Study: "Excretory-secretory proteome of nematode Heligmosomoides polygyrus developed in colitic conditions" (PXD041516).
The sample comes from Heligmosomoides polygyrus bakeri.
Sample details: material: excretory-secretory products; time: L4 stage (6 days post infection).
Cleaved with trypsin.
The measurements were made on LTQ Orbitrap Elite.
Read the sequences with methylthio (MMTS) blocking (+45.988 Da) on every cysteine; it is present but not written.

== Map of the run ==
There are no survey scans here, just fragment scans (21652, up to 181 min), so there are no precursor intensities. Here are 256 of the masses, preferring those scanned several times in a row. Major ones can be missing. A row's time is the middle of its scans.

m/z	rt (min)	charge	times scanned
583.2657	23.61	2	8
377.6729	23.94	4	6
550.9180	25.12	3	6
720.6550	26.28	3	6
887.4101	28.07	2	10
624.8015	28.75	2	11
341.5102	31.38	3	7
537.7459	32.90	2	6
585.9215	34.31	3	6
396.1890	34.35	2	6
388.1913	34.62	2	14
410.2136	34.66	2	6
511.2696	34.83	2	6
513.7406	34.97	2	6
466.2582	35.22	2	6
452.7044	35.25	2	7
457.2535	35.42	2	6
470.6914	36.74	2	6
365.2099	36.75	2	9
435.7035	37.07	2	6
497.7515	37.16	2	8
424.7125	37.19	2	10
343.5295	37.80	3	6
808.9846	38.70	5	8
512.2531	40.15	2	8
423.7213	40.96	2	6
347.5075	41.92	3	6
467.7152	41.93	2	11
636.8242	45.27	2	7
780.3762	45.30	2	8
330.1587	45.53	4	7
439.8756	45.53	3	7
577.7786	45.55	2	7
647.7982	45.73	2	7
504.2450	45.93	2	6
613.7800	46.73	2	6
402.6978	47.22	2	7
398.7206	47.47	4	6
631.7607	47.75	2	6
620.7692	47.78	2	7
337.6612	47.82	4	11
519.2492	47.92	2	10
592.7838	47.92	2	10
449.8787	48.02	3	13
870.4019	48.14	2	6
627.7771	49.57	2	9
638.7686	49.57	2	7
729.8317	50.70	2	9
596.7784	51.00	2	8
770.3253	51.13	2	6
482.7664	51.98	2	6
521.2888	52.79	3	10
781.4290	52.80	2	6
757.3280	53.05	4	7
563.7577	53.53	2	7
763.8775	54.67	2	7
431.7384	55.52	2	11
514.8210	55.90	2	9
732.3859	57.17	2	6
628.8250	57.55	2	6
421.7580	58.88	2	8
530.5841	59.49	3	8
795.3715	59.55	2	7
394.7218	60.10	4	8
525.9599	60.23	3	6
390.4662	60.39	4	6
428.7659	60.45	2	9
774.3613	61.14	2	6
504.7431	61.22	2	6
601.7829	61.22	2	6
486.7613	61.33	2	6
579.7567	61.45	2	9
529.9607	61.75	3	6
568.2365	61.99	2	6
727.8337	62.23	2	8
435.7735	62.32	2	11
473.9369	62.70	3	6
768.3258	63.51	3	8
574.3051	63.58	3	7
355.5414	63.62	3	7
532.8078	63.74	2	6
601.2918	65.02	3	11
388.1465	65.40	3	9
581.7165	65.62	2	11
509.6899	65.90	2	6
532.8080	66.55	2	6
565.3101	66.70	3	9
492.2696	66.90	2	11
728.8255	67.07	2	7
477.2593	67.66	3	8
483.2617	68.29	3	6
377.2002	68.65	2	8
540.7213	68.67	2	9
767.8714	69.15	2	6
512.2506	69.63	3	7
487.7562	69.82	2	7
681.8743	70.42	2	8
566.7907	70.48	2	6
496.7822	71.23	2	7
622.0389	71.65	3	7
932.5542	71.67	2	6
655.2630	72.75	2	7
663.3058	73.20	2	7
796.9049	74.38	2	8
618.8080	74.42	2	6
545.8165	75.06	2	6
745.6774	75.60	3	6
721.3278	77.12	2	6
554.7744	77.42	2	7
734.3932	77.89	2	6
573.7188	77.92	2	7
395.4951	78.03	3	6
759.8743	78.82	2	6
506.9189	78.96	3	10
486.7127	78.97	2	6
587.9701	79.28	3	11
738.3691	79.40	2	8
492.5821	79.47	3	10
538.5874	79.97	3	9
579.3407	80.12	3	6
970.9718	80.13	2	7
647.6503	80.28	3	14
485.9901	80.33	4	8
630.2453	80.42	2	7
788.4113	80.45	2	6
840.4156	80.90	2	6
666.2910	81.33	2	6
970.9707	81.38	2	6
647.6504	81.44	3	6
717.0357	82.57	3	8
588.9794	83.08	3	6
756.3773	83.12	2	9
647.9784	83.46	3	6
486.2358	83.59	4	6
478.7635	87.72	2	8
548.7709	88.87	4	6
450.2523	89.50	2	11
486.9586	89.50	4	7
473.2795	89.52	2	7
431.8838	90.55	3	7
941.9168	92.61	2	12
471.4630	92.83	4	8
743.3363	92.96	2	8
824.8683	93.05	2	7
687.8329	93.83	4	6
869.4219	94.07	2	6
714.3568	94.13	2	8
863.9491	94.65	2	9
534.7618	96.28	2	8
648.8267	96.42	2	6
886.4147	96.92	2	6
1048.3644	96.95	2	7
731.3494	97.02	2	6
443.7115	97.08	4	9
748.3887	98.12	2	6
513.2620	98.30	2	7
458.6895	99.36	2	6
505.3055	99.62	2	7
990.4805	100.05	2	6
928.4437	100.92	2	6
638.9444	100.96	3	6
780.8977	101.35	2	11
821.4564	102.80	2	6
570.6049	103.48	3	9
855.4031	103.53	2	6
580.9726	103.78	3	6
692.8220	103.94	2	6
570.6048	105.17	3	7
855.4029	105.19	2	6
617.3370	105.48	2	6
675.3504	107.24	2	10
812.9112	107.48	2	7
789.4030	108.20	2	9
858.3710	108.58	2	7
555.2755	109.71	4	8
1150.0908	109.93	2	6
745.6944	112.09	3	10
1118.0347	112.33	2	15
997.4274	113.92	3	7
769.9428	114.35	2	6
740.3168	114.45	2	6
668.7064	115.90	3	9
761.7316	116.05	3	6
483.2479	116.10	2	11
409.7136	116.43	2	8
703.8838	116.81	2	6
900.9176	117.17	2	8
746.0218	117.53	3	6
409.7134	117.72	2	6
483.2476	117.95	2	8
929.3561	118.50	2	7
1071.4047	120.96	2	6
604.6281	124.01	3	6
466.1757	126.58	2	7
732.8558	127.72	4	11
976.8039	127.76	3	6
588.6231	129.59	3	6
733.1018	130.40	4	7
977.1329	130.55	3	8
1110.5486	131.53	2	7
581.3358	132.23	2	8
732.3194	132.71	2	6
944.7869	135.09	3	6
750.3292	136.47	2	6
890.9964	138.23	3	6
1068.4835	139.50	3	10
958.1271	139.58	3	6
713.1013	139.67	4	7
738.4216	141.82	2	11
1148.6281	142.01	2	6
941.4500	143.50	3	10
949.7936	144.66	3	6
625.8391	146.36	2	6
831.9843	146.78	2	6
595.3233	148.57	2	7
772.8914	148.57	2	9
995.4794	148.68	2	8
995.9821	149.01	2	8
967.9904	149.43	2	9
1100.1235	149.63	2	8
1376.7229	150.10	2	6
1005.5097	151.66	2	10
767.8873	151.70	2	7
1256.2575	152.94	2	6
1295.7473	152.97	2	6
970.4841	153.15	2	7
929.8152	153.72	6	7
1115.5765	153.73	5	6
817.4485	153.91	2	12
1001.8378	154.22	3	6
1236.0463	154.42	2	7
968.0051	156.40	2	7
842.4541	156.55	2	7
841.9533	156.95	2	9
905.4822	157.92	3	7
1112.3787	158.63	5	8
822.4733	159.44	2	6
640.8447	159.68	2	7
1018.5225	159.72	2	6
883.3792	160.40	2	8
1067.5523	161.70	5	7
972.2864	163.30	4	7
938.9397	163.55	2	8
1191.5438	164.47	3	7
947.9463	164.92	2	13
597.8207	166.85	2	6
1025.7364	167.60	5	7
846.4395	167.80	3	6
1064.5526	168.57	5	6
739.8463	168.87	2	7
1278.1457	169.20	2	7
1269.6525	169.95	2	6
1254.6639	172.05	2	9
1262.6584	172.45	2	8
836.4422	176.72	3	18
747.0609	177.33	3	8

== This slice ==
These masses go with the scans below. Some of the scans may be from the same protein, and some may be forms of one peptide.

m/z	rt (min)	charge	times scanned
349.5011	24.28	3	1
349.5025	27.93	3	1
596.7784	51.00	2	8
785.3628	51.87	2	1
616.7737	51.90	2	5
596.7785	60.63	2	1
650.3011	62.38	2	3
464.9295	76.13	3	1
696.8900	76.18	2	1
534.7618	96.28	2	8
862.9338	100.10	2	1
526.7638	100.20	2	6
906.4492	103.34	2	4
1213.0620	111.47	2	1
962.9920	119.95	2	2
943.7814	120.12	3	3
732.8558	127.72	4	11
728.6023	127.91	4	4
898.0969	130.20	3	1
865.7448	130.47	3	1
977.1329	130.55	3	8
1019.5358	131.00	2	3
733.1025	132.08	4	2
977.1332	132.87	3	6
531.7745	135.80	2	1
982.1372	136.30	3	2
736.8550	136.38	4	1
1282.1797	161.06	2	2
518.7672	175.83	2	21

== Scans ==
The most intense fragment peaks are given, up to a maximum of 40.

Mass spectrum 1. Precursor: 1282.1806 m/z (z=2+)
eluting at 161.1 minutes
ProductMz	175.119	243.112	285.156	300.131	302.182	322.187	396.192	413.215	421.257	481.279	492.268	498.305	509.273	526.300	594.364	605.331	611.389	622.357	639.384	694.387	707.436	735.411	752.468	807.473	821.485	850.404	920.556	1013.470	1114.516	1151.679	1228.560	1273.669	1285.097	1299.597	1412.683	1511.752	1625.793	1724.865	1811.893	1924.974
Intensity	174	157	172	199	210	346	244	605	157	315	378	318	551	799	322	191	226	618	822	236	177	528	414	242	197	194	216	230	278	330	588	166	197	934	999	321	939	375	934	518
Best hit: LGNQLLLSVNVLANTYDNEAVFR
Match probability: 99%
Peak assignments: 175.12 is y_1 | 322.19 is y_2 | 421.26 is y_3 | 850.40 is y_7 | 1013.47 is y_8 | 1114.52 is y_9 | 1228.56 is y_10 | 1299.60 is y_11 | 1412.68 is y_12 | 1511.75 is y_13 | 1625.79 is y_14 | 1724.87 is y_15 | 1811.89 is y_16 | 1924.97 is y_17 | 285.16 is b_3 | 413.22 is b_4 | 526.30 is b_5 | 639.38 is b_6 | 752.47 is b_7 | 1151.68 is b_11 | 396.19 is b_4-NH3 | 509.27 is b_5-NH3 | 622.36 is b_6-NH3 | 821.49 is b_8-H2O | 920.56 is b_9-H2O | 498.31 is a_5 | 611.39 is a_6 | 1273.67 is p-NH3^2 | 300.13 is internal GNQ

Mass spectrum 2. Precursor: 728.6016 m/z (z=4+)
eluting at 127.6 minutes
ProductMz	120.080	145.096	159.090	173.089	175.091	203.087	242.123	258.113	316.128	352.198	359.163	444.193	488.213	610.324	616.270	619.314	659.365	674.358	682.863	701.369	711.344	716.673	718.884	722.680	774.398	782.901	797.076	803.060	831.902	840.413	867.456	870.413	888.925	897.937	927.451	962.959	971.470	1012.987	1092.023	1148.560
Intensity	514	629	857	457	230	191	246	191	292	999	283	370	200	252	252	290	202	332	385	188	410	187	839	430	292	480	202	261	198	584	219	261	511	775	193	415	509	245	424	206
Best hit: no peptide assigned

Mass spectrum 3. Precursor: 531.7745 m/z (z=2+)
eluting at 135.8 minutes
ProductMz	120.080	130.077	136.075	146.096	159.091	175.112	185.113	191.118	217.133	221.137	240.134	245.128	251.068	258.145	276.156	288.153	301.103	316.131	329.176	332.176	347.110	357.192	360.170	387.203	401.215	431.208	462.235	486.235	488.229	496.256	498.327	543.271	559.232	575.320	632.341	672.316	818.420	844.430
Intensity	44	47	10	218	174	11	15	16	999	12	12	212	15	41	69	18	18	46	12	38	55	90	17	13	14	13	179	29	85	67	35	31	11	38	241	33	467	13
Best hit: [Delta:H(2)C(2)]-AFWGIWEK
Match probability: 80%
Peak assignments: 276.16 is y_2 | 462.24 is y_3 | 575.32 is y_4 | 632.34 is y_5 | 818.42 is y_6 | 245.13 is b_2 | 431.21 is b_3 | 488.23 is b_4 | 258.15 is y_2-H2O | 217.13 is a_2 | 316.13 is internal WE | 357.19 is internal WGI | 486.24 is internal GIWE | 543.27 is internal WGIW | 120.08 is immonium F | 159.09 is immonium W

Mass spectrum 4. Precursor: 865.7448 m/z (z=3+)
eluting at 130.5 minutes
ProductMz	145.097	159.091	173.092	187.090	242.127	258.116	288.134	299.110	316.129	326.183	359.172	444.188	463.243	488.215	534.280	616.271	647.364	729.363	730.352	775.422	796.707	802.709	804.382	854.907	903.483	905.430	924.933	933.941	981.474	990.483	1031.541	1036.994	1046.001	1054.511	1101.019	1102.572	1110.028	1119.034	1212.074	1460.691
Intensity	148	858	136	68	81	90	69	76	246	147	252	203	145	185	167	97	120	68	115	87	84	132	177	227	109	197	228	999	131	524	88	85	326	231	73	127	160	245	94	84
Best hit: TAWEQLGTTFNDEAQQQLAHHGL
Match probability: 99%
Peak assignments: 326.18 is y_3 | 463.24 is y_4 | 534.28 is y_5 | 647.36 is y_6 | 775.42 is y_7 | 903.48 is y_8 | 1031.54 is y_9 | 1102.57 is y_10 | 1460.69 is y_13 | 804.38 is y_14^2 | 854.91 is y_15^2 | 905.43 is y_16^2 | 933.94 is y_17^2 | 990.48 is y_18^2 | 1054.51 is y_19^2 | 1119.03 is y_20^2 | 1212.07 is y_21^2 | 173.09 is b_2 | 359.17 is b_3 | 488.22 is b_4 | 616.27 is b_5 | 729.36 is b_6 | 924.93 is y_17-H2O^2 | 981.47 is y_18-H2O^2 | 1046.00 is y_19-NH3^2 | 1110.03 is y_20-H2O^2 | 145.10 is a_2 | 288.13 is internal WE-CO | 316.13 is internal WE | 444.19 is internal WEQ | 159.09 is immonium W

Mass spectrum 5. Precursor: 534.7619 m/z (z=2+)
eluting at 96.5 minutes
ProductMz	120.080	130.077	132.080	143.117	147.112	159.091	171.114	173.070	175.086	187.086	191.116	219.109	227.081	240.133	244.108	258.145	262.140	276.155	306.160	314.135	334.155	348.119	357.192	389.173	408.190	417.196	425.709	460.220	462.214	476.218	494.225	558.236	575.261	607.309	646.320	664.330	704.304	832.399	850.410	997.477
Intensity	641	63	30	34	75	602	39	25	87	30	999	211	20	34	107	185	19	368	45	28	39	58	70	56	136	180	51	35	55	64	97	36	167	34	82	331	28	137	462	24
Best hit: AFWGIW[Dioxidation]EK
Match probability: 90%
Peak assignments: 147.11 is y_1 | 276.16 is y_2 | 494.23 is y_3 | 607.31 is y_4 | 664.33 is y_5 | 850.41 is y_6 | 425.71 is y_6^2 | 997.48 is y_7 | 462.21 is b_4 | 258.15 is y_2-H2O | 476.22 is y_3-H2O | 646.32 is y_5-H2O | 832.40 is y_6-H2O | 417.20 is y_6-NH3^2 | 191.12 is a_2 | 143.12 is internal GI-CO | 171.11 is internal GI | 244.11 is internal WG | 306.16 is internal FW-CO | 334.16 is internal FW | 348.12 is internal W[Dioxidation]E | 357.19 is internal WGI | 575.26 is internal WGIW[Dioxidation] | 120.08 is immonium F | 159.09 is immonium W

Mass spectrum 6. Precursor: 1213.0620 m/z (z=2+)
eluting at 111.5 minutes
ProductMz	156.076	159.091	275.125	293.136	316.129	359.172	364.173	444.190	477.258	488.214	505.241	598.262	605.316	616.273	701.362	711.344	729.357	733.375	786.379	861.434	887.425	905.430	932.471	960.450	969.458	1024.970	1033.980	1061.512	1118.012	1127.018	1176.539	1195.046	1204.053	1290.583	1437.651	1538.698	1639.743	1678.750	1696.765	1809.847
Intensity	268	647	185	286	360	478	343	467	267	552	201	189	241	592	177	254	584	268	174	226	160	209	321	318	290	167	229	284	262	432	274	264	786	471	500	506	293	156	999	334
Compared with scan 4, this peptide measures about 170.10 Da lighter. Shared peaks include that scan's b_3, b_4, b_5 and b_6. Shifted by that mass: scan 4's y_3 to 156.08 (y_1 here), y_4 to 293.14 (y_2 here), y_5 to 364.17 (y_3 here), y_6 to 477.26 (y_4 here), y_7 to 605.32 (y_5 here).
Best hit: TAWEQLGTTFNDEAQQQLAHH
Match probability: 99%
Peak assignments: 156.08 is y_1 | 293.14 is y_2 | 364.17 is y_3 | 477.26 is y_4 | 605.32 is y_5 | 733.38 is y_6 | 861.43 is y_7 | 932.47 is y_8 | 1061.51 is y_9 | 1176.54 is y_10 | 1290.58 is y_11 | 1437.65 is y_12 | 1538.70 is y_13 | 1639.74 is y_14 | 1696.77 is y_15 | 1809.85 is y_16 | 905.43 is y_16^2 | 969.46 is y_17^2 | 1033.98 is y_18^2 | 1127.02 is y_19^2 | 359.17 is b_3 | 488.21 is b_4 | 616.27 is b_5 | 729.36 is b_6 | 786.38 is b_7 | 887.43 is b_8 | 275.13 is y_2-H2O | 1678.75 is y_15-H2O | 960.45 is y_17-H2O^2 | 1024.97 is y_18-H2O^2 | 1118.01 is y_19-H2O^2 | 598.26 is b_5-H2O | 711.34 is b_6-H2O | 701.36 is a_6 | 1204.05 is p-H2O^2 | 316.13 is internal WE | 444.19 is internal WEQ | 159.09 is immonium W

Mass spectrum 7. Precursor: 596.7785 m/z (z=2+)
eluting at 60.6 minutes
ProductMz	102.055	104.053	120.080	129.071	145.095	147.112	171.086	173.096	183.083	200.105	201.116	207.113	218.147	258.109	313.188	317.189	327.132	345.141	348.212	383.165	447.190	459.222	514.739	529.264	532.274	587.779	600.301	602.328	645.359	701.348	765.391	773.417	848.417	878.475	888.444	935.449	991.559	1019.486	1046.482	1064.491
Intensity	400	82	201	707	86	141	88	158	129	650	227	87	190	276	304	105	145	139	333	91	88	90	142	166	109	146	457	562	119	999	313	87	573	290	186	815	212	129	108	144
Best hit: GAESFTAD[Dehydrated]DVAK
Match probability: 45%
Not ruled out: GAESFTADD[Dehydrated]VAK [45%]
The site of the modification is ambiguous.
Peak assignments for the first candidate: 147.11 is y_1 | 218.15 is y_2 | 529.26 is y_5 | 600.30 is y_6 | 701.35 is y_7 | 848.42 is y_8 | 935.45 is y_9 | 1064.49 is y_10 | 258.11 is b_3 | 345.14 is b_4 | 459.22 is y_9-H2O^2 | 1046.48 is y_10-H2O | 327.13 is b_4-H2O | 587.78 is p-H2O^2 | 102.06 is immonium E | 120.08 is immonium F

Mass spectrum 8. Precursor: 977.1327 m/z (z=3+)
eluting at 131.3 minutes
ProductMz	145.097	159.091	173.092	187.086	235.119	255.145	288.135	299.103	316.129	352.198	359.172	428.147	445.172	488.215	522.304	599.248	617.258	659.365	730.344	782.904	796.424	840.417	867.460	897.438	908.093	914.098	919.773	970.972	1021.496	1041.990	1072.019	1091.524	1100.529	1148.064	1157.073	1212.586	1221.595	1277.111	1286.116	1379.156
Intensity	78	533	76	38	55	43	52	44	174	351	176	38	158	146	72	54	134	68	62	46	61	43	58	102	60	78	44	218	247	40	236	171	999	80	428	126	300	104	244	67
Compared with scan 4, this peptide measures about 334.16 Da heavier. Shared peaks include that scan's b_2, b_3 and b_4. Shifted by that mass, divided by the ion's charge: scan 4's y_19^2 to 1221.60 (y_22^2 here), y_20^2 to 1286.12 (y_23^2 here), y_21^2 to 1379.16 (y_24^2 here).
Best hit: TAWEQ[Deamidated]LGTTFNDEAQQQLAHHGLPHV
Match probability: 99%
Peak assignments: 255.15 is y_2 | 352.20 is y_3 | 522.30 is y_5 | 659.37 is y_6 | 796.42 is y_7 | 867.46 is y_8 | 782.90 is y_14^2 | 840.42 is y_15^2 | 897.44 is y_16^2 | 970.97 is y_17^2 | 1021.50 is y_18^2 | 1072.02 is y_19^2 | 1100.53 is y_20^2 | 1157.07 is y_21^2 | 1221.60 is y_22^2 | 1286.12 is y_23^2 | 1379.16 is y_24^2 | 919.77 is y_24^3 | 173.09 is b_2 | 359.17 is b_3 | 488.22 is b_4 | 617.26 is b_5 | 730.34 is b_6 | 1091.52 is y_20-H2O^2 | 1148.06 is y_21-H2O^2 | 1212.59 is y_22-H2O^2 | 1277.11 is y_23-H2O^2 | 599.25 is b_5-H2O | 145.10 is a_2 | 235.12 is internal PH | 288.14 is internal WE-CO | 316.13 is internal WE | 445.17 is internal WEQ[Deamidated] | 159.09 is immonium W

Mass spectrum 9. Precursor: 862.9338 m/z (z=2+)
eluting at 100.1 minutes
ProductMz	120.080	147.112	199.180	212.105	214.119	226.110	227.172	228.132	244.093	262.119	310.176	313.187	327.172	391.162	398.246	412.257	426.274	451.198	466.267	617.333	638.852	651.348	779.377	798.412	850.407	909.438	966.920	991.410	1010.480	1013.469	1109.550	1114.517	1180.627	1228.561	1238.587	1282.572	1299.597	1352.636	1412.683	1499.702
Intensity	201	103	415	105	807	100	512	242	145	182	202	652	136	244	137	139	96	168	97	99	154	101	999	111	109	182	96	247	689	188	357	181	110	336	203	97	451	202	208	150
Compared with scan 1, the neutral mass is about 838.49 Da lighter. Recurring here: scan 1's y_7, y_8, y_9, y_10, y_11 and y_12. Shifted by that mass: that scan's b_11 to 313.19 (b_3 here).
Best hit: VNVLANTYDNEAVFR
Match probability: 99%
Peak assignments: 850.41 is y_7 | 1013.47 is y_8 | 1114.52 is y_9 | 1228.56 is y_10 | 1299.60 is y_11 | 1412.68 is y_12 | 214.12 is b_2 | 313.19 is b_3 | 426.27 is b_4 | 1282.57 is y_11-NH3 | 120.08 is immonium F

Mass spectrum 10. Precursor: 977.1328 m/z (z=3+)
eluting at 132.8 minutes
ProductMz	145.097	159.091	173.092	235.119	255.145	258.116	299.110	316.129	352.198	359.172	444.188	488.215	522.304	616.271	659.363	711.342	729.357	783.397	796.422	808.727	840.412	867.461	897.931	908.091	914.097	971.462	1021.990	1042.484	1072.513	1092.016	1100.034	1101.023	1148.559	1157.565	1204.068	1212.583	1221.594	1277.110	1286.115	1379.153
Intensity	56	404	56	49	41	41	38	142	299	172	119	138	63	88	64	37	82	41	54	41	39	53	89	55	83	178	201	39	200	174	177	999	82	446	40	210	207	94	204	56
Best hit: TAWEQLGTTFNDEAQQ[Deamidated]QLAHHGLPHV
Match probability: 30%
Not ruled out: TAWEQLGTTFNDEAQQQ[Deamidated]LAHHGLPHV [30%]; TAWEQLGTTFNDEAQ[Deamidated]QQLAHHGLPHV [30%]; TAWEQLGTTFN[Deamidated]DEAQQQLAHHGLPHV [10%]
The site of the modification is ambiguous.
Peak assignments for the first candidate: 255.15 is y_2 | 352.20 is y_3 | 522.30 is y_5 | 659.36 is y_6 | 796.42 is y_7 | 867.46 is y_8 | 783.40 is y_14^2 | 897.93 is y_16^2 | 971.46 is y_17^2 | 1021.99 is y_18^2 | 1072.51 is y_19^2 | 1101.02 is y_20^2 | 1157.57 is y_21^2 | 1221.59 is y_22^2 | 1286.12 is y_23^2 | 1379.15 is y_24^2 | 173.09 is b_2 | 359.17 is b_3 | 488.22 is b_4 | 616.27 is b_5 | 729.36 is b_6 | 1092.02 is y_20-H2O^2 | 1148.56 is y_21-H2O^2 | 1212.58 is y_22-H2O^2 | 1277.11 is y_23-H2O^2 | 711.34 is b_6-H2O | 145.10 is a_2 | 235.12 is internal PH | 316.13 is internal WE | 444.19 is internal WEQ | 159.09 is immonium W

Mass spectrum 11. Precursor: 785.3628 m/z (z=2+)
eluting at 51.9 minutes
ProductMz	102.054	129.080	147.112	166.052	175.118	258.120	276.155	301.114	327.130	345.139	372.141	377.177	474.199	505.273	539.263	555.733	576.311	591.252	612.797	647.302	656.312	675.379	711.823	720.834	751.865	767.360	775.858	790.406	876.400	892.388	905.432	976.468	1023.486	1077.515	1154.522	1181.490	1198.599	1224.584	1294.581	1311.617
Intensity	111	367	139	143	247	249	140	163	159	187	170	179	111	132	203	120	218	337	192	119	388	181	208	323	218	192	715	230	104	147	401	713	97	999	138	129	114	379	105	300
Best hit: GAESFTADDVAKSDR as its M+1 isotope
Match probability: 99%
Peak assignments: 175.12 is y_1 | 377.18 is y_3 | 505.27 is y_4 | 576.31 is y_5 | 675.38 is y_6 | 790.41 is y_7 | 905.43 is y_8 | 976.47 is y_9 | 1077.52 is y_10 | 539.26 is y_10^2 | 1224.58 is y_11 | 612.80 is y_11^2 | 1311.62 is y_12 | 656.31 is y_12^2 | 720.83 is y_13^2 | 345.14 is b_4 | 1294.58 is y_12-NH3 | 647.30 is y_12-H2O^2 | 711.82 is y_13-H2O^2 | 327.13 is b_4-H2O | 474.20 is b_5-H2O | 775.86 is p-H2O^2 | 102.05 is immonium E

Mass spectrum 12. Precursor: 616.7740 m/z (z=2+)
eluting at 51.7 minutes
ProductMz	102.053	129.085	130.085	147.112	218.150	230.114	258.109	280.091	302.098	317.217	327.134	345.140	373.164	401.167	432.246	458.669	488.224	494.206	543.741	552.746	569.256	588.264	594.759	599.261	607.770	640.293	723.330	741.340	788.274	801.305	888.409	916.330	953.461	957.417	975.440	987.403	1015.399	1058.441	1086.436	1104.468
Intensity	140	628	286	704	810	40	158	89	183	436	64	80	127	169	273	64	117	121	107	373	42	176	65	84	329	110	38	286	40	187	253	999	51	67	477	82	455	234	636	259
Best hit: GAESFTADDVAK, carrying a sodium ion in place of a proton (+21.982 Da) at an undetermined site
Match probability: 90%
Peak assignments: 147.11 is y_1 | 218.15 is y_2 | 317.22 is y_3 | 432.25 is y_4 | 569.26 is y_5 | 640.29 is y_6 | 741.34 is y_7 | 888.41 is y_8 | 975.44 is y_9 | 488.22 is y_9^2 | 552.75 is y_10^2 | 588.26 is y_11^2 | 258.11 is b_3 | 345.14 is b_4 | 801.31 is b_8 | 916.33 is b_9 | 1015.40 is b_10 | 1086.44 is b_11 | 130.09 is y_1-NH3 | 723.33 is y_7-H2O | 543.74 is y_10-H2O^2 | 327.13 is b_4-H2O | 230.11 is a_3 | 987.40 is a_10 | 1058.44 is a_11 | 607.77 is p-H2O^2

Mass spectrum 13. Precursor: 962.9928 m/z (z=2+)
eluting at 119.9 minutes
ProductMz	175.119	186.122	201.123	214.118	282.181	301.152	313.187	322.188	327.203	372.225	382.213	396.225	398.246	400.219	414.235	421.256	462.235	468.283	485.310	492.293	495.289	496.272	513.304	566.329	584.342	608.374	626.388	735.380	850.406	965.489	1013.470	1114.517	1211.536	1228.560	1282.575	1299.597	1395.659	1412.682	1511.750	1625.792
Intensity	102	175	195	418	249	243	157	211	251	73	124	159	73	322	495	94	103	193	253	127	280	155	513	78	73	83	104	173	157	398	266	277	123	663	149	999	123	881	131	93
Compared with scan 9, the neutral mass is about 200.12 Da heavier. Recurring here: that scan's y_7, y_8, y_9, y_10, y_11 and y_12. Moved by the same mass: scan 9's b_2 to 414.24 (b_4 here), b_3 to 513.30 (b_5 here), b_4 to 626.39 (b_6 here).
Best hit: LSVNVLANTYDNEAVFR
Match probability: 99%
Peak assignments: 175.12 is y_1 | 322.19 is y_2 | 421.26 is y_3 | 492.29 is y_4 | 735.38 is y_6 | 850.41 is y_7 | 1013.47 is y_8 | 1114.52 is y_9 | 1228.56 is y_10 | 1299.60 is y_11 | 1412.68 is y_12 | 1511.75 is y_13 | 1625.79 is y_14 | 201.12 is b_2 | 414.24 is b_4 | 513.30 is b_5 | 626.39 is b_6 | 1211.54 is y_10-NH3 | 1282.58 is y_11-NH3 | 1395.66 is y_12-NH3 | 282.18 is b_3-H2O | 396.23 is b_4-H2O | 495.29 is b_5-H2O | 496.27 is b_5-NH3 | 608.37 is b_6-H2O | 485.31 is a_5 | 186.12 is internal VN-CO | 214.12 is internal VN | 301.15 is internal SVN | 313.19 is internal VNV | 327.20 is internal NVL | 400.22 is internal SVNV

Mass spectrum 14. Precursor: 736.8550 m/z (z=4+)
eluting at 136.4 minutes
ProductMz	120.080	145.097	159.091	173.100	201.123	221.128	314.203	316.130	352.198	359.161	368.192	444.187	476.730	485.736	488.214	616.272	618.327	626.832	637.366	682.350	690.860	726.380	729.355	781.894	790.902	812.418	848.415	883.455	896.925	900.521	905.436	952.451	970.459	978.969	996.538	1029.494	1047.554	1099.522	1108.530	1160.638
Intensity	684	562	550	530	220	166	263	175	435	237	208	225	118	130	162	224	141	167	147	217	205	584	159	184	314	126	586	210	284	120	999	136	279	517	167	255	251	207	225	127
Best hit: TAWEQLGTTFNDEAQQQLAHHGLP[Oxidation]HV
Match probability: 25%
Not ruled out: TAWEQLGTTFNDEAQQQLAH[Oxidation]HGLPHV [20%]; TAWEQLGTTFNDEAQQQLAHH[Oxidation]GLPHV [20%]
The site of the modification is ambiguous.
Peak assignments for the first candidate: 368.19 is y_3 | 812.42 is y_7 | 883.46 is y_8 | 996.54 is y_9 | 626.83 is y_11^2 | 690.86 is y_12^2 | 726.38 is y_13^2 | 790.90 is y_14^2 | 848.42 is y_15^2 | 905.44 is y_16^2 | 978.97 is y_17^2 | 1029.49 is y_18^2 | 1108.53 is y_20^2 | 488.21 is b_4 | 616.27 is b_5 | 729.36 is b_6 | 682.35 is y_12-NH3^2 | 781.89 is y_14-H2O^2 | 896.93 is y_16-NH3^2 | 1099.52 is y_20-H2O^2 | 970.46 is b_9-H2O | 145.10 is a_2 | 316.13 is internal WE | 444.19 is internal WEQ | 120.08 is immonium F | 159.09 is immonium W

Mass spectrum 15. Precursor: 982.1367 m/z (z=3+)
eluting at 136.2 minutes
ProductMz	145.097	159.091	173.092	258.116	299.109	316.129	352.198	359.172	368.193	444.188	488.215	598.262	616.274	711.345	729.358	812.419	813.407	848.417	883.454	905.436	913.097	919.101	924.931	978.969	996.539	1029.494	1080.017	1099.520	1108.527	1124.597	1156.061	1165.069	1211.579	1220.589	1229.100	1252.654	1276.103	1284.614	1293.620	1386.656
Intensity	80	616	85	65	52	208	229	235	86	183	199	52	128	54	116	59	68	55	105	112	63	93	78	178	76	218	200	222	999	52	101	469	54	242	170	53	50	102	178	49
Best hit: TAWEQLGTTFNDEAQQQLAHHGLP[Oxidation]HV
Match probability: 25%
Not ruled out: TAWEQLGTTFNDEAQQQLAH[Oxidation]HGLPHV [20%]; TAWEQLGTTFNDEAQQQLAHH[Oxidation]GLPHV [20%]
The site of the modification is ambiguous.
Peak assignments for the first candidate: 368.19 is y_3 | 812.42 is y_7 | 883.45 is y_8 | 996.54 is y_9 | 1124.60 is y_10 | 1252.65 is y_11 | 848.42 is y_15^2 | 905.44 is y_16^2 | 978.97 is y_17^2 | 1029.49 is y_18^2 | 1080.02 is y_19^2 | 1108.53 is y_20^2 | 1165.07 is y_21^2 | 1229.10 is y_22^2 | 1293.62 is y_23^2 | 1386.66 is y_24^2 | 173.09 is b_2 | 359.17 is b_3 | 488.22 is b_4 | 616.27 is b_5 | 729.36 is b_6 | 1099.52 is y_20-H2O^2 | 1156.06 is y_21-H2O^2 | 1220.59 is y_22-NH3^2 | 1284.61 is y_23-H2O^2 | 598.26 is b_5-H2O | 711.35 is b_6-H2O | 145.10 is a_2 | 316.13 is internal WE | 444.19 is internal WEQ | 159.09 is immonium W

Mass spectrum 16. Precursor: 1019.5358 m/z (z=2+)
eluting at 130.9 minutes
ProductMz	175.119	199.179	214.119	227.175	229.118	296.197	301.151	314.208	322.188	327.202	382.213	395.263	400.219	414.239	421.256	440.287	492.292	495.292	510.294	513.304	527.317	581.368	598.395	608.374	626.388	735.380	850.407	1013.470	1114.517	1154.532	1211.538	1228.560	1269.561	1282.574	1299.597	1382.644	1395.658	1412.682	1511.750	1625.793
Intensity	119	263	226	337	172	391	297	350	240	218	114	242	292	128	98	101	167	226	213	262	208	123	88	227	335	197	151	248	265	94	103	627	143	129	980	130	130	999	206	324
Compared with scan 13, this peptide measures about 113.09 Da heavier. The peaks in common include scan 13's y_7, y_8, y_9, y_10, y_11, y_12, y_13 and y_14. Shifted by that mass: scan 13's b_2 to 314.21 (b_3 here), b_4 to 527.32 (b_5 here), b_5 to 626.39 (b_6 here).
Best hit: LLSVNVLANTYDNEAVFR
Match probability: 99%
Peak assignments: 175.12 is y_1 | 322.19 is y_2 | 421.26 is y_3 | 492.29 is y_4 | 735.38 is y_6 | 850.41 is y_7 | 1013.47 is y_8 | 1114.52 is y_9 | 1228.56 is y_10 | 1299.60 is y_11 | 1412.68 is y_12 | 1511.75 is y_13 | 1625.79 is y_14 | 227.18 is b_2 | 314.21 is b_3 | 527.32 is b_5 | 626.39 is b_6 | 1211.54 is y_10-NH3 | 1282.57 is y_11-NH3 | 1395.66 is y_12-NH3 | 296.20 is b_3-H2O | 395.26 is b_4-H2O | 510.29 is b_5-NH3 | 608.37 is b_6-H2O | 199.18 is a_2 | 598.40 is a_6 | 214.12 is internal VN | 301.15 is internal SVN | 327.20 is internal NVL | 400.22 is internal SVNV

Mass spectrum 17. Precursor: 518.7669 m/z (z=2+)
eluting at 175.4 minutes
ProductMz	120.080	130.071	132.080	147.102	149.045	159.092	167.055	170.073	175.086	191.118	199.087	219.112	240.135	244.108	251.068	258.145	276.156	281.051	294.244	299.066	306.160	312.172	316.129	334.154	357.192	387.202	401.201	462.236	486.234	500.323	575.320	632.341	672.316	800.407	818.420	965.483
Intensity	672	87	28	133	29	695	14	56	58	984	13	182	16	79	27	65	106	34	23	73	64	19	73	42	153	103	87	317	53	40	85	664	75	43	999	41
Relative to scan 5, this peptide measures about 31.99 Da lighter. Recurring here: scan 5's y_2. Shifted by that mass: that scan's y_3 to 462.24, y_4 to 575.32, y_5 to 632.34, y_6 to 818.42, y_7 to 965.48.
Best hit: AFWGIWEK
Match probability: 99%
Peak assignments: 276.16 is y_2 | 462.24 is y_3 | 575.32 is y_4 | 632.34 is y_5 | 818.42 is y_6 | 965.48 is y_7 | 219.11 is b_2 | 258.15 is y_2-H2O | 800.41 is y_6-H2O | 401.20 is y_6-NH3^2 | 191.12 is a_2 | 244.11 is internal WG | 306.16 is internal FW-CO | 316.13 is internal WE | 334.15 is internal FW | 357.19 is internal WGI | 486.23 is internal GIWE | 120.08 is immonium F | 159.09 is immonium W

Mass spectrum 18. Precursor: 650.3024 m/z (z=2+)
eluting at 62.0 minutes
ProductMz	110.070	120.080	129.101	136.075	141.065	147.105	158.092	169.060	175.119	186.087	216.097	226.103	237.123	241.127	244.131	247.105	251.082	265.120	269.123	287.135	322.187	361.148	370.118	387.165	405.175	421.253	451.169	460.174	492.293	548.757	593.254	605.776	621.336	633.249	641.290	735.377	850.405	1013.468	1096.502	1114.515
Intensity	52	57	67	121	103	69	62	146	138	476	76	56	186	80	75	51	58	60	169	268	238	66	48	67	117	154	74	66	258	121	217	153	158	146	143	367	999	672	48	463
Compared with scan 9, this peptide measures about 425.26 Da lighter. The peaks in common include that scan's y_7, y_8 and y_9.
Best hit: ANTYDNEAVFR
Match probability: 99%
Peak assignments: 175.12 is y_1 | 322.19 is y_2 | 421.25 is y_3 | 492.29 is y_4 | 621.34 is y_5 | 735.38 is y_6 | 850.41 is y_7 | 1013.47 is y_8 | 1114.52 is y_9 | 186.09 is b_2 | 287.14 is b_3 | 1096.50 is y_9-H2O | 548.76 is y_9-H2O^2 | 605.78 is y_10-H2O^2 | 169.06 is b_2-NH3 | 269.12 is b_3-H2O | 158.09 is a_2 | 641.29 is p-H2O^2 | 216.10 is internal NT | 237.12 is internal TY-CO | 247.11 is internal TY-H2O | 265.12 is internal TY | 120.08 is immonium F | 136.08 is immonium Y

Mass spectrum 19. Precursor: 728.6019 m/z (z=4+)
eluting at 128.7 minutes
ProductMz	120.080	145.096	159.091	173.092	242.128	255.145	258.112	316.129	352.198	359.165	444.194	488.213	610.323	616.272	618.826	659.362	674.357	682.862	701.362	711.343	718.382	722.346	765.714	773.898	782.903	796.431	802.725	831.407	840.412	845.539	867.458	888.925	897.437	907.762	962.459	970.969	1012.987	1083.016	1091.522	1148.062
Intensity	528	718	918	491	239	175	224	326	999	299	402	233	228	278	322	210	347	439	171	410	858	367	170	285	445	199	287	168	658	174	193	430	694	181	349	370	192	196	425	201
Best hit: none found

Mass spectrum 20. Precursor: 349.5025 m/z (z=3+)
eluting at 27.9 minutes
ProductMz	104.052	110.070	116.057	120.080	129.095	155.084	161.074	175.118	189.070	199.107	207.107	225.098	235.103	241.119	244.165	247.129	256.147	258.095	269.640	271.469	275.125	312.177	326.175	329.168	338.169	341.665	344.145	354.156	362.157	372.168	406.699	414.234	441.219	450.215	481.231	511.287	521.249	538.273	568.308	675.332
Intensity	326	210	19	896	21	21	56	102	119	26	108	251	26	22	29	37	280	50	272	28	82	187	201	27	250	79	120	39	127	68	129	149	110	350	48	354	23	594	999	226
Best hit: FSHHPEHR
Match probability: 99%
Peak assignments: 175.12 is y_1 | 312.18 is y_2 | 441.22 is y_3 | 538.27 is y_4 | 269.64 is y_4^2 | 675.33 is y_5 | 338.17 is y_5^2 | 406.70 is y_6^2 | 271.47 is y_6^3 | 450.22 is y_7^2 | 372.17 is b_3 | 521.25 is y_4-NH3 | 329.17 is y_5-H2O^2 | 354.16 is b_3-H2O | 225.10 is internal SH | 247.13 is internal HH-CO | 275.13 is internal HH | 344.15 is internal SHH-H2O | 362.16 is internal SHH | 110.07 is immonium H | 120.08 is immonium F

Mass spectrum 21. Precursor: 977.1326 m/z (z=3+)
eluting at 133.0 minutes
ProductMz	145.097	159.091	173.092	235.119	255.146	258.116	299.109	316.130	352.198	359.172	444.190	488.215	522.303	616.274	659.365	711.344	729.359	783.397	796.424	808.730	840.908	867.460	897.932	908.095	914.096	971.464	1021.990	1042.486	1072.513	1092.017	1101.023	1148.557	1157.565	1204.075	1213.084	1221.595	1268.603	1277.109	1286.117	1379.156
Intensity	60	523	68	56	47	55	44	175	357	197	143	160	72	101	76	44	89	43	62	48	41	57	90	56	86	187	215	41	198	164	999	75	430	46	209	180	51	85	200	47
Best hit: TAWEQLGTTFNDEAQQQ[Deamidated]LAHHGLPHV
Match probability: 30%
Not ruled out: TAWEQLGTTFNDEAQQ[Deamidated]QLAHHGLPHV [30%]; TAWEQLGTTFNDEAQ[Deamidated]QQLAHHGLPHV [30%]
The site of the modification is ambiguous.
Peak assignments for the first candidate: 255.15 is y_2 | 352.20 is y_3 | 522.30 is y_5 | 659.37 is y_6 | 796.42 is y_7 | 867.46 is y_8 | 783.40 is y_14^2 | 840.91 is y_15^2 | 897.93 is y_16^2 | 971.46 is y_17^2 | 1021.99 is y_18^2 | 1072.51 is y_19^2 | 1101.02 is y_20^2 | 1157.57 is y_21^2 | 1221.60 is y_22^2 | 1286.12 is y_23^2 | 1379.16 is y_24^2 | 173.09 is b_2 | 359.17 is b_3 | 488.22 is b_4 | 616.27 is b_5 | 729.36 is b_6 | 1092.02 is y_20-H2O^2 | 1148.56 is y_21-H2O^2 | 1213.08 is y_22-NH3^2 | 1277.11 is y_23-H2O^2 | 711.34 is b_6-H2O | 145.10 is a_2 | 235.12 is internal PH | 316.13 is internal WE | 444.19 is internal WEQ | 159.09 is immonium W

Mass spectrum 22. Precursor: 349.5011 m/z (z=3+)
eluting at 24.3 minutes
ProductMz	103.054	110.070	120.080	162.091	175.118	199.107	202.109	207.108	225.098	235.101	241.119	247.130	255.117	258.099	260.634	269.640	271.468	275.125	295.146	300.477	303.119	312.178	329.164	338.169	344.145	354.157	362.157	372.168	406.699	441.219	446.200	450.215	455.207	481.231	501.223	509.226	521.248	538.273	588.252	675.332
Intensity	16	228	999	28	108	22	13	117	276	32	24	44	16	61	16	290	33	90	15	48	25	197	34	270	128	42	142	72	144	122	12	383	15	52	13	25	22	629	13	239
The same precursor as scan 20, but 4 min earlier. Recurring here: that scan's y_3, y_4, y_4^2, y_5, y_5^2, y_6^2, y_6^3 and y_7^2.
Best hit: FSHHPEHR
Match probability: 99%
Peak assignments: 175.12 is y_1 | 312.18 is y_2 | 441.22 is y_3 | 538.27 is y_4 | 269.64 is y_4^2 | 675.33 is y_5 | 338.17 is y_5^2 | 406.70 is y_6^2 | 271.47 is y_6^3 | 450.22 is y_7^2 | 300.48 is y_7^3 | 372.17 is b_3 | 509.23 is b_4 | 255.12 is b_4^2 | 521.25 is y_4-NH3 | 260.63 is y_4-H2O^2 | 329.16 is y_5-H2O^2 | 354.16 is b_3-H2O | 481.23 is a_4 | 225.10 is internal SH | 247.13 is internal HH-CO | 275.13 is internal HH | 344.15 is internal SHH-H2O | 362.16 is internal SHH | 501.22 is internal HHPE | 110.07 is immonium H | 120.08 is immonium F

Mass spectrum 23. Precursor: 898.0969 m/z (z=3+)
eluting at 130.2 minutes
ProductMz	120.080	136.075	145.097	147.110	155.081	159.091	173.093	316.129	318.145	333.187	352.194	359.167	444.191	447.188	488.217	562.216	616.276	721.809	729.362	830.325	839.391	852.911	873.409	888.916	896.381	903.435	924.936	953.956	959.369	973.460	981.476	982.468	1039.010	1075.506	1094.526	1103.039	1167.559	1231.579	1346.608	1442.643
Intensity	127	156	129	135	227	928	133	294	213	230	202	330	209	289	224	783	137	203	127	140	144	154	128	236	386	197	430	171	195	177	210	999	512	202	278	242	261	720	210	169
Against scan 4, the neutral mass is about 97.06 Da heavier. Recurring here: that scan's b_2, b_3, b_4, b_5 and b_6. Shifted by that mass, divided by the ion's charge: that scan's y_14^2 to 852.91 (y_15^2 here), y_15^2 to 903.44 (y_16^2 here), y_16^2 to 953.96 (y_17^2 here), y_17^2 to 982.47 (y_18^2 here), y_18^2 to 1039.01 (y_19^2 here).
Best hit: TAWEQLGTTFNDEAQQQLAHHGLP
Match probability: 90%
Peak assignments: 852.91 is y_15^2 | 903.44 is y_16^2 | 953.96 is y_17^2 | 982.47 is y_18^2 | 1039.01 is y_19^2 | 1103.04 is y_20^2 | 1167.56 is y_21^2 | 173.09 is b_2 | 359.17 is b_3 | 488.22 is b_4 | 616.28 is b_5 | 729.36 is b_6 | 973.46 is y_18-H2O^2 | 1094.53 is y_20-NH3^2 | 155.08 is b_2-H2O | 1231.58 is b_11-H2O | 1346.61 is b_12-H2O | 145.10 is a_2 | 316.13 is internal WE | 444.19 is internal WEQ | 120.08 is immonium F | 159.09 is immonium W

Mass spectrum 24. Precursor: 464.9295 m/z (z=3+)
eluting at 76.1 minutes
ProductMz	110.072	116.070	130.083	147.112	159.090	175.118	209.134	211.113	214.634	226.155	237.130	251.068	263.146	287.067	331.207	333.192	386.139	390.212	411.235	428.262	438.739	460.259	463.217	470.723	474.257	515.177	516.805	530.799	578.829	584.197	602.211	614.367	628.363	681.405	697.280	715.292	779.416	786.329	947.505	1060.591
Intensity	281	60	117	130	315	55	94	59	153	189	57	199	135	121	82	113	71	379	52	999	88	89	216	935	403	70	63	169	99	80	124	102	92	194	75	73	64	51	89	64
Best hit: HVTRGLDPALWK
Match probability: 99%
Peak assignments: 147.11 is y_1 | 333.19 is y_2 | 614.37 is y_5 | 578.83 is y_10^2 | 628.36 is y_11^2 | 779.42 is b_7 | 390.21 is b_7^2 | 438.74 is b_8^2 | 947.51 is b_9 | 474.26 is b_9^2 | 1060.59 is b_10 | 530.80 is b_10^2 | 428.26 is internal TRGL | 110.07 is immonium H | 159.09 is immonium W

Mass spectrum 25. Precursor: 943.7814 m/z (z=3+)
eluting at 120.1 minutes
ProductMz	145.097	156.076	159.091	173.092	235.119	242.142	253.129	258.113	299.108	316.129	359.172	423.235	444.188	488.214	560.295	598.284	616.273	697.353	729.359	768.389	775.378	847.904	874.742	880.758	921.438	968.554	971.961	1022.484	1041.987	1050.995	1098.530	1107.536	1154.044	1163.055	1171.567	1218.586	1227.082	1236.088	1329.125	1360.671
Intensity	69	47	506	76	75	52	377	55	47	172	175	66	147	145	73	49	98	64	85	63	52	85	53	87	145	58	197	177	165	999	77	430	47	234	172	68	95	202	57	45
Relative to scan 23, this peptide measures about 137.05 Da heavier. The peaks in common include scan 23's b_2, b_3, b_4, b_5 and b_6. Shifted by that mass, divided by the ion's charge: scan 23's y_15^2 to 921.44 (y_16^2 here), y_16^2 to 971.96 (y_17^2 here), y_17^2 to 1022.48 (y_18^2 here), y_18^2 to 1051.00 (y_19^2 here), y_19^2 to 1107.54 (y_20^2 here).
Best hit: TAWEQLGTTFNDEAQQQLAHHGLPH
Match probability: 99%
Peak assignments: 156.08 is y_1 | 253.13 is y_2 | 423.24 is y_4 | 560.30 is y_5 | 697.35 is y_6 | 768.39 is y_7 | 847.90 is y_15^2 | 921.44 is y_16^2 | 971.96 is y_17^2 | 1022.48 is y_18^2 | 1051.00 is y_19^2 | 1107.54 is y_20^2 | 1171.57 is y_21^2 | 1236.09 is y_22^2 | 1329.13 is y_23^2 | 173.09 is b_2 | 359.17 is b_3 | 488.21 is b_4 | 616.27 is b_5 | 729.36 is b_6 | 235.12 is y_2-H2O | 1041.99 is y_19-H2O^2 | 1098.53 is y_20-H2O^2 | 1163.06 is y_21-NH3^2 | 1227.08 is y_22-H2O^2 | 145.10 is a_2 | 316.13 is internal WE | 444.19 is internal WEQ | 159.09 is immonium W

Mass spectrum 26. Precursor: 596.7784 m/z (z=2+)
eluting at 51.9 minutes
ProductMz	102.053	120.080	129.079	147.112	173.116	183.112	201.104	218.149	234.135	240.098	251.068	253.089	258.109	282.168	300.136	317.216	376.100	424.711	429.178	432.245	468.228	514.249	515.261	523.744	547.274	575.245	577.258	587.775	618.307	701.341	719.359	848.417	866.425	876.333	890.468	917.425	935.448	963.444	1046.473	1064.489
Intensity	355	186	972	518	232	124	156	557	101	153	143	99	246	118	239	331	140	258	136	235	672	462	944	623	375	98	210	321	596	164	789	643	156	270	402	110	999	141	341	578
Best hit: GAESFT[Dehydrated]ADDVAK
Match probability: 45%
Not ruled out: GAES[Dehydrated]FTADDVAK [40%]
The site of the modification is ambiguous.
Peak assignments for the first candidate: 147.11 is y_1 | 218.15 is y_2 | 317.22 is y_3 | 432.25 is y_4 | 547.27 is y_5 | 618.31 is y_6 | 701.34 is y_7 | 848.42 is y_8 | 424.71 is y_8^2 | 935.45 is y_9 | 468.23 is y_9^2 | 1064.49 is y_10 | 258.11 is b_3 | 575.25 is b_6 | 876.33 is b_9 | 917.43 is y_9-H2O | 1046.47 is y_10-H2O | 523.74 is y_10-H2O^2 | 240.10 is b_3-H2O | 587.78 is p-H2O^2 | 120.08 is immonium F

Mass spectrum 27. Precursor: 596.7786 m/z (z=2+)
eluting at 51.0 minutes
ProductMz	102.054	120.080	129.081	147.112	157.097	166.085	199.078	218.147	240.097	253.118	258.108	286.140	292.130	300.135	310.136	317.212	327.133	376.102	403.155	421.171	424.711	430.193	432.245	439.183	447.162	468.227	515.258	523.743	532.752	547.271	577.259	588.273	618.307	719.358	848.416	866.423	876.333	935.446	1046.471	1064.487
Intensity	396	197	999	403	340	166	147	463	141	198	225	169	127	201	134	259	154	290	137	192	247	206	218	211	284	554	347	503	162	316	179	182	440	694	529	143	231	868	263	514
Compared with scan 12, the neutral mass is about 39.99 Da lighter. Recurring here: that scan's b_3, y_1, y_2 and y_4. Shifted by that mass, divided by the ion's charge: scan 12's b_9 to 876.33, y_9 to 935.45, y_9^2 to 468.23, y_10^2 to 532.75.
Best hit: GAES[Dehydrated]FTADDVAK
Match probability: 75%
Not ruled out: GAESFT[Dehydrated]ADDVAK [5%]
The site of the modification is ambiguous.
Peak assignments for the first candidate: 147.11 is y_1 | 218.15 is y_2 | 432.25 is y_4 | 547.27 is y_5 | 618.31 is y_6 | 719.36 is y_7 | 866.42 is y_8 | 935.45 is y_9 | 468.23 is y_9^2 | 1064.49 is y_10 | 532.75 is y_10^2 | 258.11 is b_3 | 327.13 is b_4 | 876.33 is b_9 | 848.42 is y_8-H2O | 424.71 is y_8-H2O^2 | 1046.47 is y_10-H2O | 523.74 is y_10-H2O^2 | 240.10 is b_3-H2O | 286.14 is internal DVA | 102.05 is immonium E | 120.08 is immonium F

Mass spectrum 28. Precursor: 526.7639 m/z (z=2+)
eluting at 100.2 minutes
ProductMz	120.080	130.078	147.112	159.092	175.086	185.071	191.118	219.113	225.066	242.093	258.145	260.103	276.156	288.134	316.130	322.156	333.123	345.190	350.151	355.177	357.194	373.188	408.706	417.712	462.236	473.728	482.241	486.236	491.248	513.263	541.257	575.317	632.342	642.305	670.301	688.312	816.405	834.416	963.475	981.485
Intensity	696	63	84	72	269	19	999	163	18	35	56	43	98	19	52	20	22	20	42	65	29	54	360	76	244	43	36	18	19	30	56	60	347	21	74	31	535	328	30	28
Relative to scan 17, the neutral mass is about 15.99 Da heavier. Shared peaks include that scan's b_2, y_2, y_3, y_4 and y_5. Shifted by that mass: that scan's y_6 to 834.42, y_7 to 981.49.
Best hit: AFW[Oxidation]GIWEK
Match probability: 90%
Peak assignments: 147.11 is y_1 | 276.16 is y_2 | 462.24 is y_3 | 575.32 is y_4 | 632.34 is y_5 | 834.42 is y_6 | 417.71 is y_6^2 | 981.49 is y_7 | 491.25 is y_7^2 | 219.11 is b_2 | 258.15 is y_2-H2O | 816.41 is y_6-H2O | 408.71 is y_6-H2O^2 | 963.48 is y_7-H2O | 482.24 is y_7-H2O^2 | 191.12 is a_2 | 260.10 is internal W[Oxidation]G | 288.13 is internal WE-CO | 316.13 is internal WE | 322.16 is internal FW[Oxidation]-CO | 350.15 is internal FW[Oxidation] | 357.19 is internal GIW | 373.19 is internal W[Oxidation]GI | 486.24 is internal GIWE | 120.08 is immonium F | 159.09 is immonium W

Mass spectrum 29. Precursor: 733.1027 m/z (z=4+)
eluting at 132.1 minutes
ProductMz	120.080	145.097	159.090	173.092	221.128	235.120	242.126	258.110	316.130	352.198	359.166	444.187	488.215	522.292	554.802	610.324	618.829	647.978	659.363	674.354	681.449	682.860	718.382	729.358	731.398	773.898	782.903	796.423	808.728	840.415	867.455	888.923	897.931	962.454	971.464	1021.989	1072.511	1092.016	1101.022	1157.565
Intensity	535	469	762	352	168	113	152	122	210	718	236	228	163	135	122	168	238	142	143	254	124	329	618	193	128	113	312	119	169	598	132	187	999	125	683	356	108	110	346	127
Same neutral mass as scan 8, at another charge. A modification may sit on another residue here, which would move the fragments between the two sites. Shared peaks include that scan's b_2, b_4, y_3, y_6, y_7, y_8, y_14^2 and y_15^2.
Best hit: TAWEQLGTTFN[Deamidated]DEAQQQLAHHGLPHV
Match probability: 99%
Peak assignments: 352.20 is y_3 | 659.36 is y_6 | 796.42 is y_7 | 867.46 is y_8 | 554.80 is y_10^2 | 618.83 is y_11^2 | 682.86 is y_12^2 | 718.38 is y_13^2 | 782.90 is y_14^2 | 840.42 is y_15^2 | 897.93 is y_16^2 | 971.46 is y_17^2 | 647.98 is y_17^3 | 1021.99 is y_18^2 | 1072.51 is y_19^2 | 1101.02 is y_20^2 | 1157.57 is y_21^2 | 173.09 is b_2 | 488.22 is b_4 | 729.36 is b_6 | 610.32 is y_11-NH3^2 | 674.35 is y_12-NH3^2 | 773.90 is y_14-H2O^2 | 888.92 is y_16-H2O^2 | 962.45 is y_17-H2O^2 | 1092.02 is y_20-H2O^2 | 145.10 is a_2 | 235.12 is internal PH | 258.11 is internal EQ | 316.13 is internal WE | 444.19 is internal WEQ | 120.08 is immonium F | 159.09 is immonium W

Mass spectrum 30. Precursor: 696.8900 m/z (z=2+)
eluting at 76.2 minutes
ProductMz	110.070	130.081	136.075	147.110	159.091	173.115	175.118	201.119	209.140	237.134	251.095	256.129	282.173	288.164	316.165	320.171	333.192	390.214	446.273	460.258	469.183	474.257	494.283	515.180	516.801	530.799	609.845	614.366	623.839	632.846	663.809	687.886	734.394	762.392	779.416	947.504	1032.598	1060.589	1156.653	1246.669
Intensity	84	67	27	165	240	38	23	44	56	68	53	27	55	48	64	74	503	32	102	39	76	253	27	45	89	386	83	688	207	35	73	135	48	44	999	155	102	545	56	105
The same neutral mass as scan 24, at another charge and at about the same time. The peaks in common include that scan's b_7^2, b_9, b_9^2, b_10, b_10^2, y_1, y_2 and y_5.
Best hit: HVTRGLDPALWK
Match probability: 99%
Peak assignments: 147.11 is y_1 | 333.19 is y_2 | 446.27 is y_3 | 614.37 is y_5 | 1156.65 is y_10 | 237.13 is b_2 | 494.28 is b_4 | 779.42 is b_7 | 390.21 is b_7^2 | 947.50 is b_9 | 474.26 is b_9^2 | 1060.59 is b_10 | 530.80 is b_10^2 | 1246.67 is b_11 | 623.84 is b_11^2 | 316.17 is y_2-NH3 | 320.17 is b_3-H2O | 762.39 is b_7-NH3 | 209.14 is a_2 | 1032.60 is a_10 | 687.89 is p-H2O^2 | 110.07 is immonium H | 159.09 is immonium W

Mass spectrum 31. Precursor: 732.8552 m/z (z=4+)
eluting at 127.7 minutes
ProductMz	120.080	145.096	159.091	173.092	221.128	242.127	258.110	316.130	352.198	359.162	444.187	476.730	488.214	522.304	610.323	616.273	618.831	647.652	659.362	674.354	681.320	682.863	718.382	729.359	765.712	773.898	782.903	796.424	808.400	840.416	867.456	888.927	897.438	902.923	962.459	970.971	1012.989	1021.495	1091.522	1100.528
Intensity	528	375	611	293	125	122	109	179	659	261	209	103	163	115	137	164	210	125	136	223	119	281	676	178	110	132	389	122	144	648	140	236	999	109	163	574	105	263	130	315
Against scan 8, the neutral mass is about 0.98 Da lighter. Shared peaks include that scan's y_7, y_8, y_14^2, y_15^2, y_16^2, y_17^2, y_18^2 and y_20^2. Moved by the same mass: scan 8's b_5 to 616.27, b_6 to 729.36.
Best hit: TAWEQLGTTFNDEAQQQLAHHGLPHV
Match probability: 99%
Peak assignments: 352.20 is y_3 | 522.30 is y_5 | 659.36 is y_6 | 796.42 is y_7 | 867.46 is y_8 | 618.83 is y_11^2 | 682.86 is y_12^2 | 718.38 is y_13^2 | 782.90 is y_14^2 | 840.42 is y_15^2 | 897.44 is y_16^2 | 970.97 is y_17^2 | 647.65 is y_17^3 | 1021.50 is y_18^2 | 1100.53 is y_20^2 | 173.09 is b_2 | 488.21 is b_4 | 616.27 is b_5 | 729.36 is b_6 | 610.32 is y_11-NH3^2 | 674.35 is y_12-NH3^2 | 773.90 is y_14-H2O^2 | 888.93 is y_16-NH3^2 | 962.46 is y_17-NH3^2 | 1012.99 is y_18-NH3^2 | 1091.52 is y_20-H2O^2 | 145.10 is a_2 | 258.11 is internal EQ | 316.13 is internal WE | 444.19 is internal WEQ | 120.08 is immonium F | 159.09 is immonium W

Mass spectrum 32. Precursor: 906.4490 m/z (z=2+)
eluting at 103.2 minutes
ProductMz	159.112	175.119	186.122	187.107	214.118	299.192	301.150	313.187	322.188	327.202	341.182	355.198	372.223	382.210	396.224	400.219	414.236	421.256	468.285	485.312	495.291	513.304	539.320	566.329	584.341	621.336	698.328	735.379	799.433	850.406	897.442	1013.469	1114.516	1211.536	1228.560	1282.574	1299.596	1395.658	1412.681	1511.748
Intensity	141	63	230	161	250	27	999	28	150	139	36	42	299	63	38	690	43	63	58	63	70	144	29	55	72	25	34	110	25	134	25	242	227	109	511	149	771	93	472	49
Against scan 9, this peptide measures about 87.03 Da heavier. Shared peaks include scan 9's y_7, y_8, y_9, y_10, y_11 and y_12. Shifted by that mass: that scan's b_2 to 301.15 (b_3 here), b_3 to 400.22 (b_4 here), b_4 to 513.30 (b_5 here).
Best hit: SVNVLANTYDNEAVFR
Match probability: 99%
Peak assignments: 175.12 is y_1 | 322.19 is y_2 | 421.26 is y_3 | 621.34 is y_5 | 735.38 is y_6 | 850.41 is y_7 | 1013.47 is y_8 | 1114.52 is y_9 | 1228.56 is y_10 | 1299.60 is y_11 | 1412.68 is y_12 | 1511.75 is y_13 | 187.11 is b_2 | 301.15 is b_3 | 400.22 is b_4 | 513.30 is b_5 | 584.34 is b_6 | 799.43 is b_8 | 1211.54 is y_10-NH3 | 1282.57 is y_11-NH3 | 1395.66 is y_12-NH3 | 698.33 is y_12-NH3^2 | 382.21 is b_4-H2O | 495.29 is b_5-H2O | 566.33 is b_6-H2O | 159.11 is a_2 | 372.22 is a_4 | 485.31 is a_5 | 897.44 is p-H2O^2 | 186.12 is internal VN-CO | 214.12 is internal VN | 313.19 is internal VNV | 327.20 is internal NVL

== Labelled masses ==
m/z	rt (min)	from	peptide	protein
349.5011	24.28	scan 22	FSHHPEHR	GLOBIN domain-containing protein (A0A183FNA3)
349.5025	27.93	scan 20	FSHHPEHR	GLOBIN domain-containing protein (A0A183FNA3)
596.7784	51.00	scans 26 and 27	GAES[Dehydrated]FTADDVAK (uncertain)	GLOBIN domain-containing protein (A0A183FNA3), if the peptide is right
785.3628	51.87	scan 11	GAESFTADDVAKSDR as its M+1 isotope	GLOBIN domain-containing protein (A0A183FNA3)
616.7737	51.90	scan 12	GAESFTADDVAK + a sodium ion in place of a proton (+21.982 Da) (site open)	GLOBIN domain-containing protein (A0A183FNA3)
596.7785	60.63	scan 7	GAESFTAD[Dehydrated]DVAK (site uncertain)	GLOBIN domain-containing protein (A0A183FNA3)
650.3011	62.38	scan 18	ANTYDNEAVFR	GLOBIN domain-containing protein (A0A183FNA3)
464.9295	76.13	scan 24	HVTRGLDPALWK	GLOBIN domain-containing protein (A0A183FNA3)
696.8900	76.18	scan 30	HVTRGLDPALWK	GLOBIN domain-containing protein (A0A183FNA3)
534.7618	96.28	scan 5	AFWGIW[Dioxidation]EK	GLOBIN domain-containing protein (A0A183FNA3)
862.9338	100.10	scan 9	VNVLANTYDNEAVFR	GLOBIN domain-containing protein (A0A183FNA3)
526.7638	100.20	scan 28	AFW[Oxidation]GIWEK	GLOBIN domain-containing protein (A0A183FNA3)
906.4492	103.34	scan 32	SVNVLANTYDNEAVFR	GLOBIN domain-containing protein (A0A183FNA3)
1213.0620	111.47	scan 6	TAWEQLGTTFNDEAQQQLAHH	GLOBIN domain-containing protein (A0A183FNA3)
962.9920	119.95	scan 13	LSVNVLANTYDNEAVFR	GLOBIN domain-containing protein (A0A183FNA3)
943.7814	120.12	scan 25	TAWEQLGTTFNDEAQQQLAHHGLPH	GLOBIN domain-containing protein (A0A183FNA3)
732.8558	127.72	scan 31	TAWEQLGTTFNDEAQQQLAHHGLPHV	GLOBIN domain-containing protein (A0A183FNA3)
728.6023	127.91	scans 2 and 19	no label	-
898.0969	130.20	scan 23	TAWEQLGTTFNDEAQQQLAHHGLP	GLOBIN domain-containing protein (A0A183FNA3)
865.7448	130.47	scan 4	TAWEQLGTTFNDEAQQQLAHHGL	GLOBIN domain-containing protein (A0A183FNA3)
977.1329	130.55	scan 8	TAWEQ[Deamidated]LGTTFNDEAQQQLAHHGLPHV	GLOBIN domain-containing protein (A0A183FNA3)
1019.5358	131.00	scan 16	LLSVNVLANTYDNEAVFR	GLOBIN domain-containing protein (A0A183FNA3)
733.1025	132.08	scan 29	TAWEQLGTTFN[Deamidated]DEAQQQLAHHGLPHV	GLOBIN domain-containing protein (A0A183FNA3)
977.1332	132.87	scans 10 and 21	TAWEQLGTTFNDEAQQQ[Deamidated]LAHHGLPHV (site uncertain)	GLOBIN domain-containing protein (A0A183FNA3)
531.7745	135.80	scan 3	[Delta:H(2)C(2)]-AFWGIWEK (uncertain)	GLOBIN domain-containing protein (A0A183FNA3), if the peptide is right
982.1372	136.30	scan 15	TAWEQLGTTFNDEAQQQLAHHGLP[Oxidation]HV (only a guess)	GLOBIN domain-containing protein (A0A183FNA3), if the peptide is right
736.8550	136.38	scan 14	TAWEQLGTTFNDEAQQQLAHHGLP[Oxidation]HV (only a guess)	GLOBIN domain-containing protein (A0A183FNA3), if the peptide is right
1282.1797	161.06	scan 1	LGNQLLLSVNVLANTYDNEAVFR	GLOBIN domain-containing protein (A0A183FNA3)
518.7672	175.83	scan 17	AFWGIWEK	GLOBIN domain-containing protein (A0A183FNA3)

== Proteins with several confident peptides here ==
- Scans 1, 4, 5, 6, 7, 8, 9, 10, 11, 12, 13, 16, 17, 18, 20, 21, 22, 23, 24, 25, 26, 28, 29, 30, 31 and 32: 16 peptides of GLOBIN domain-containing protein (HPBE_LOCUS8958, A0A183FNA3). These scans cover residues 55-62, 67-81, 85-107, 117-136 and 151-176 of its 176 residues. Scans 3, 14, 15 and 27 may belong here too.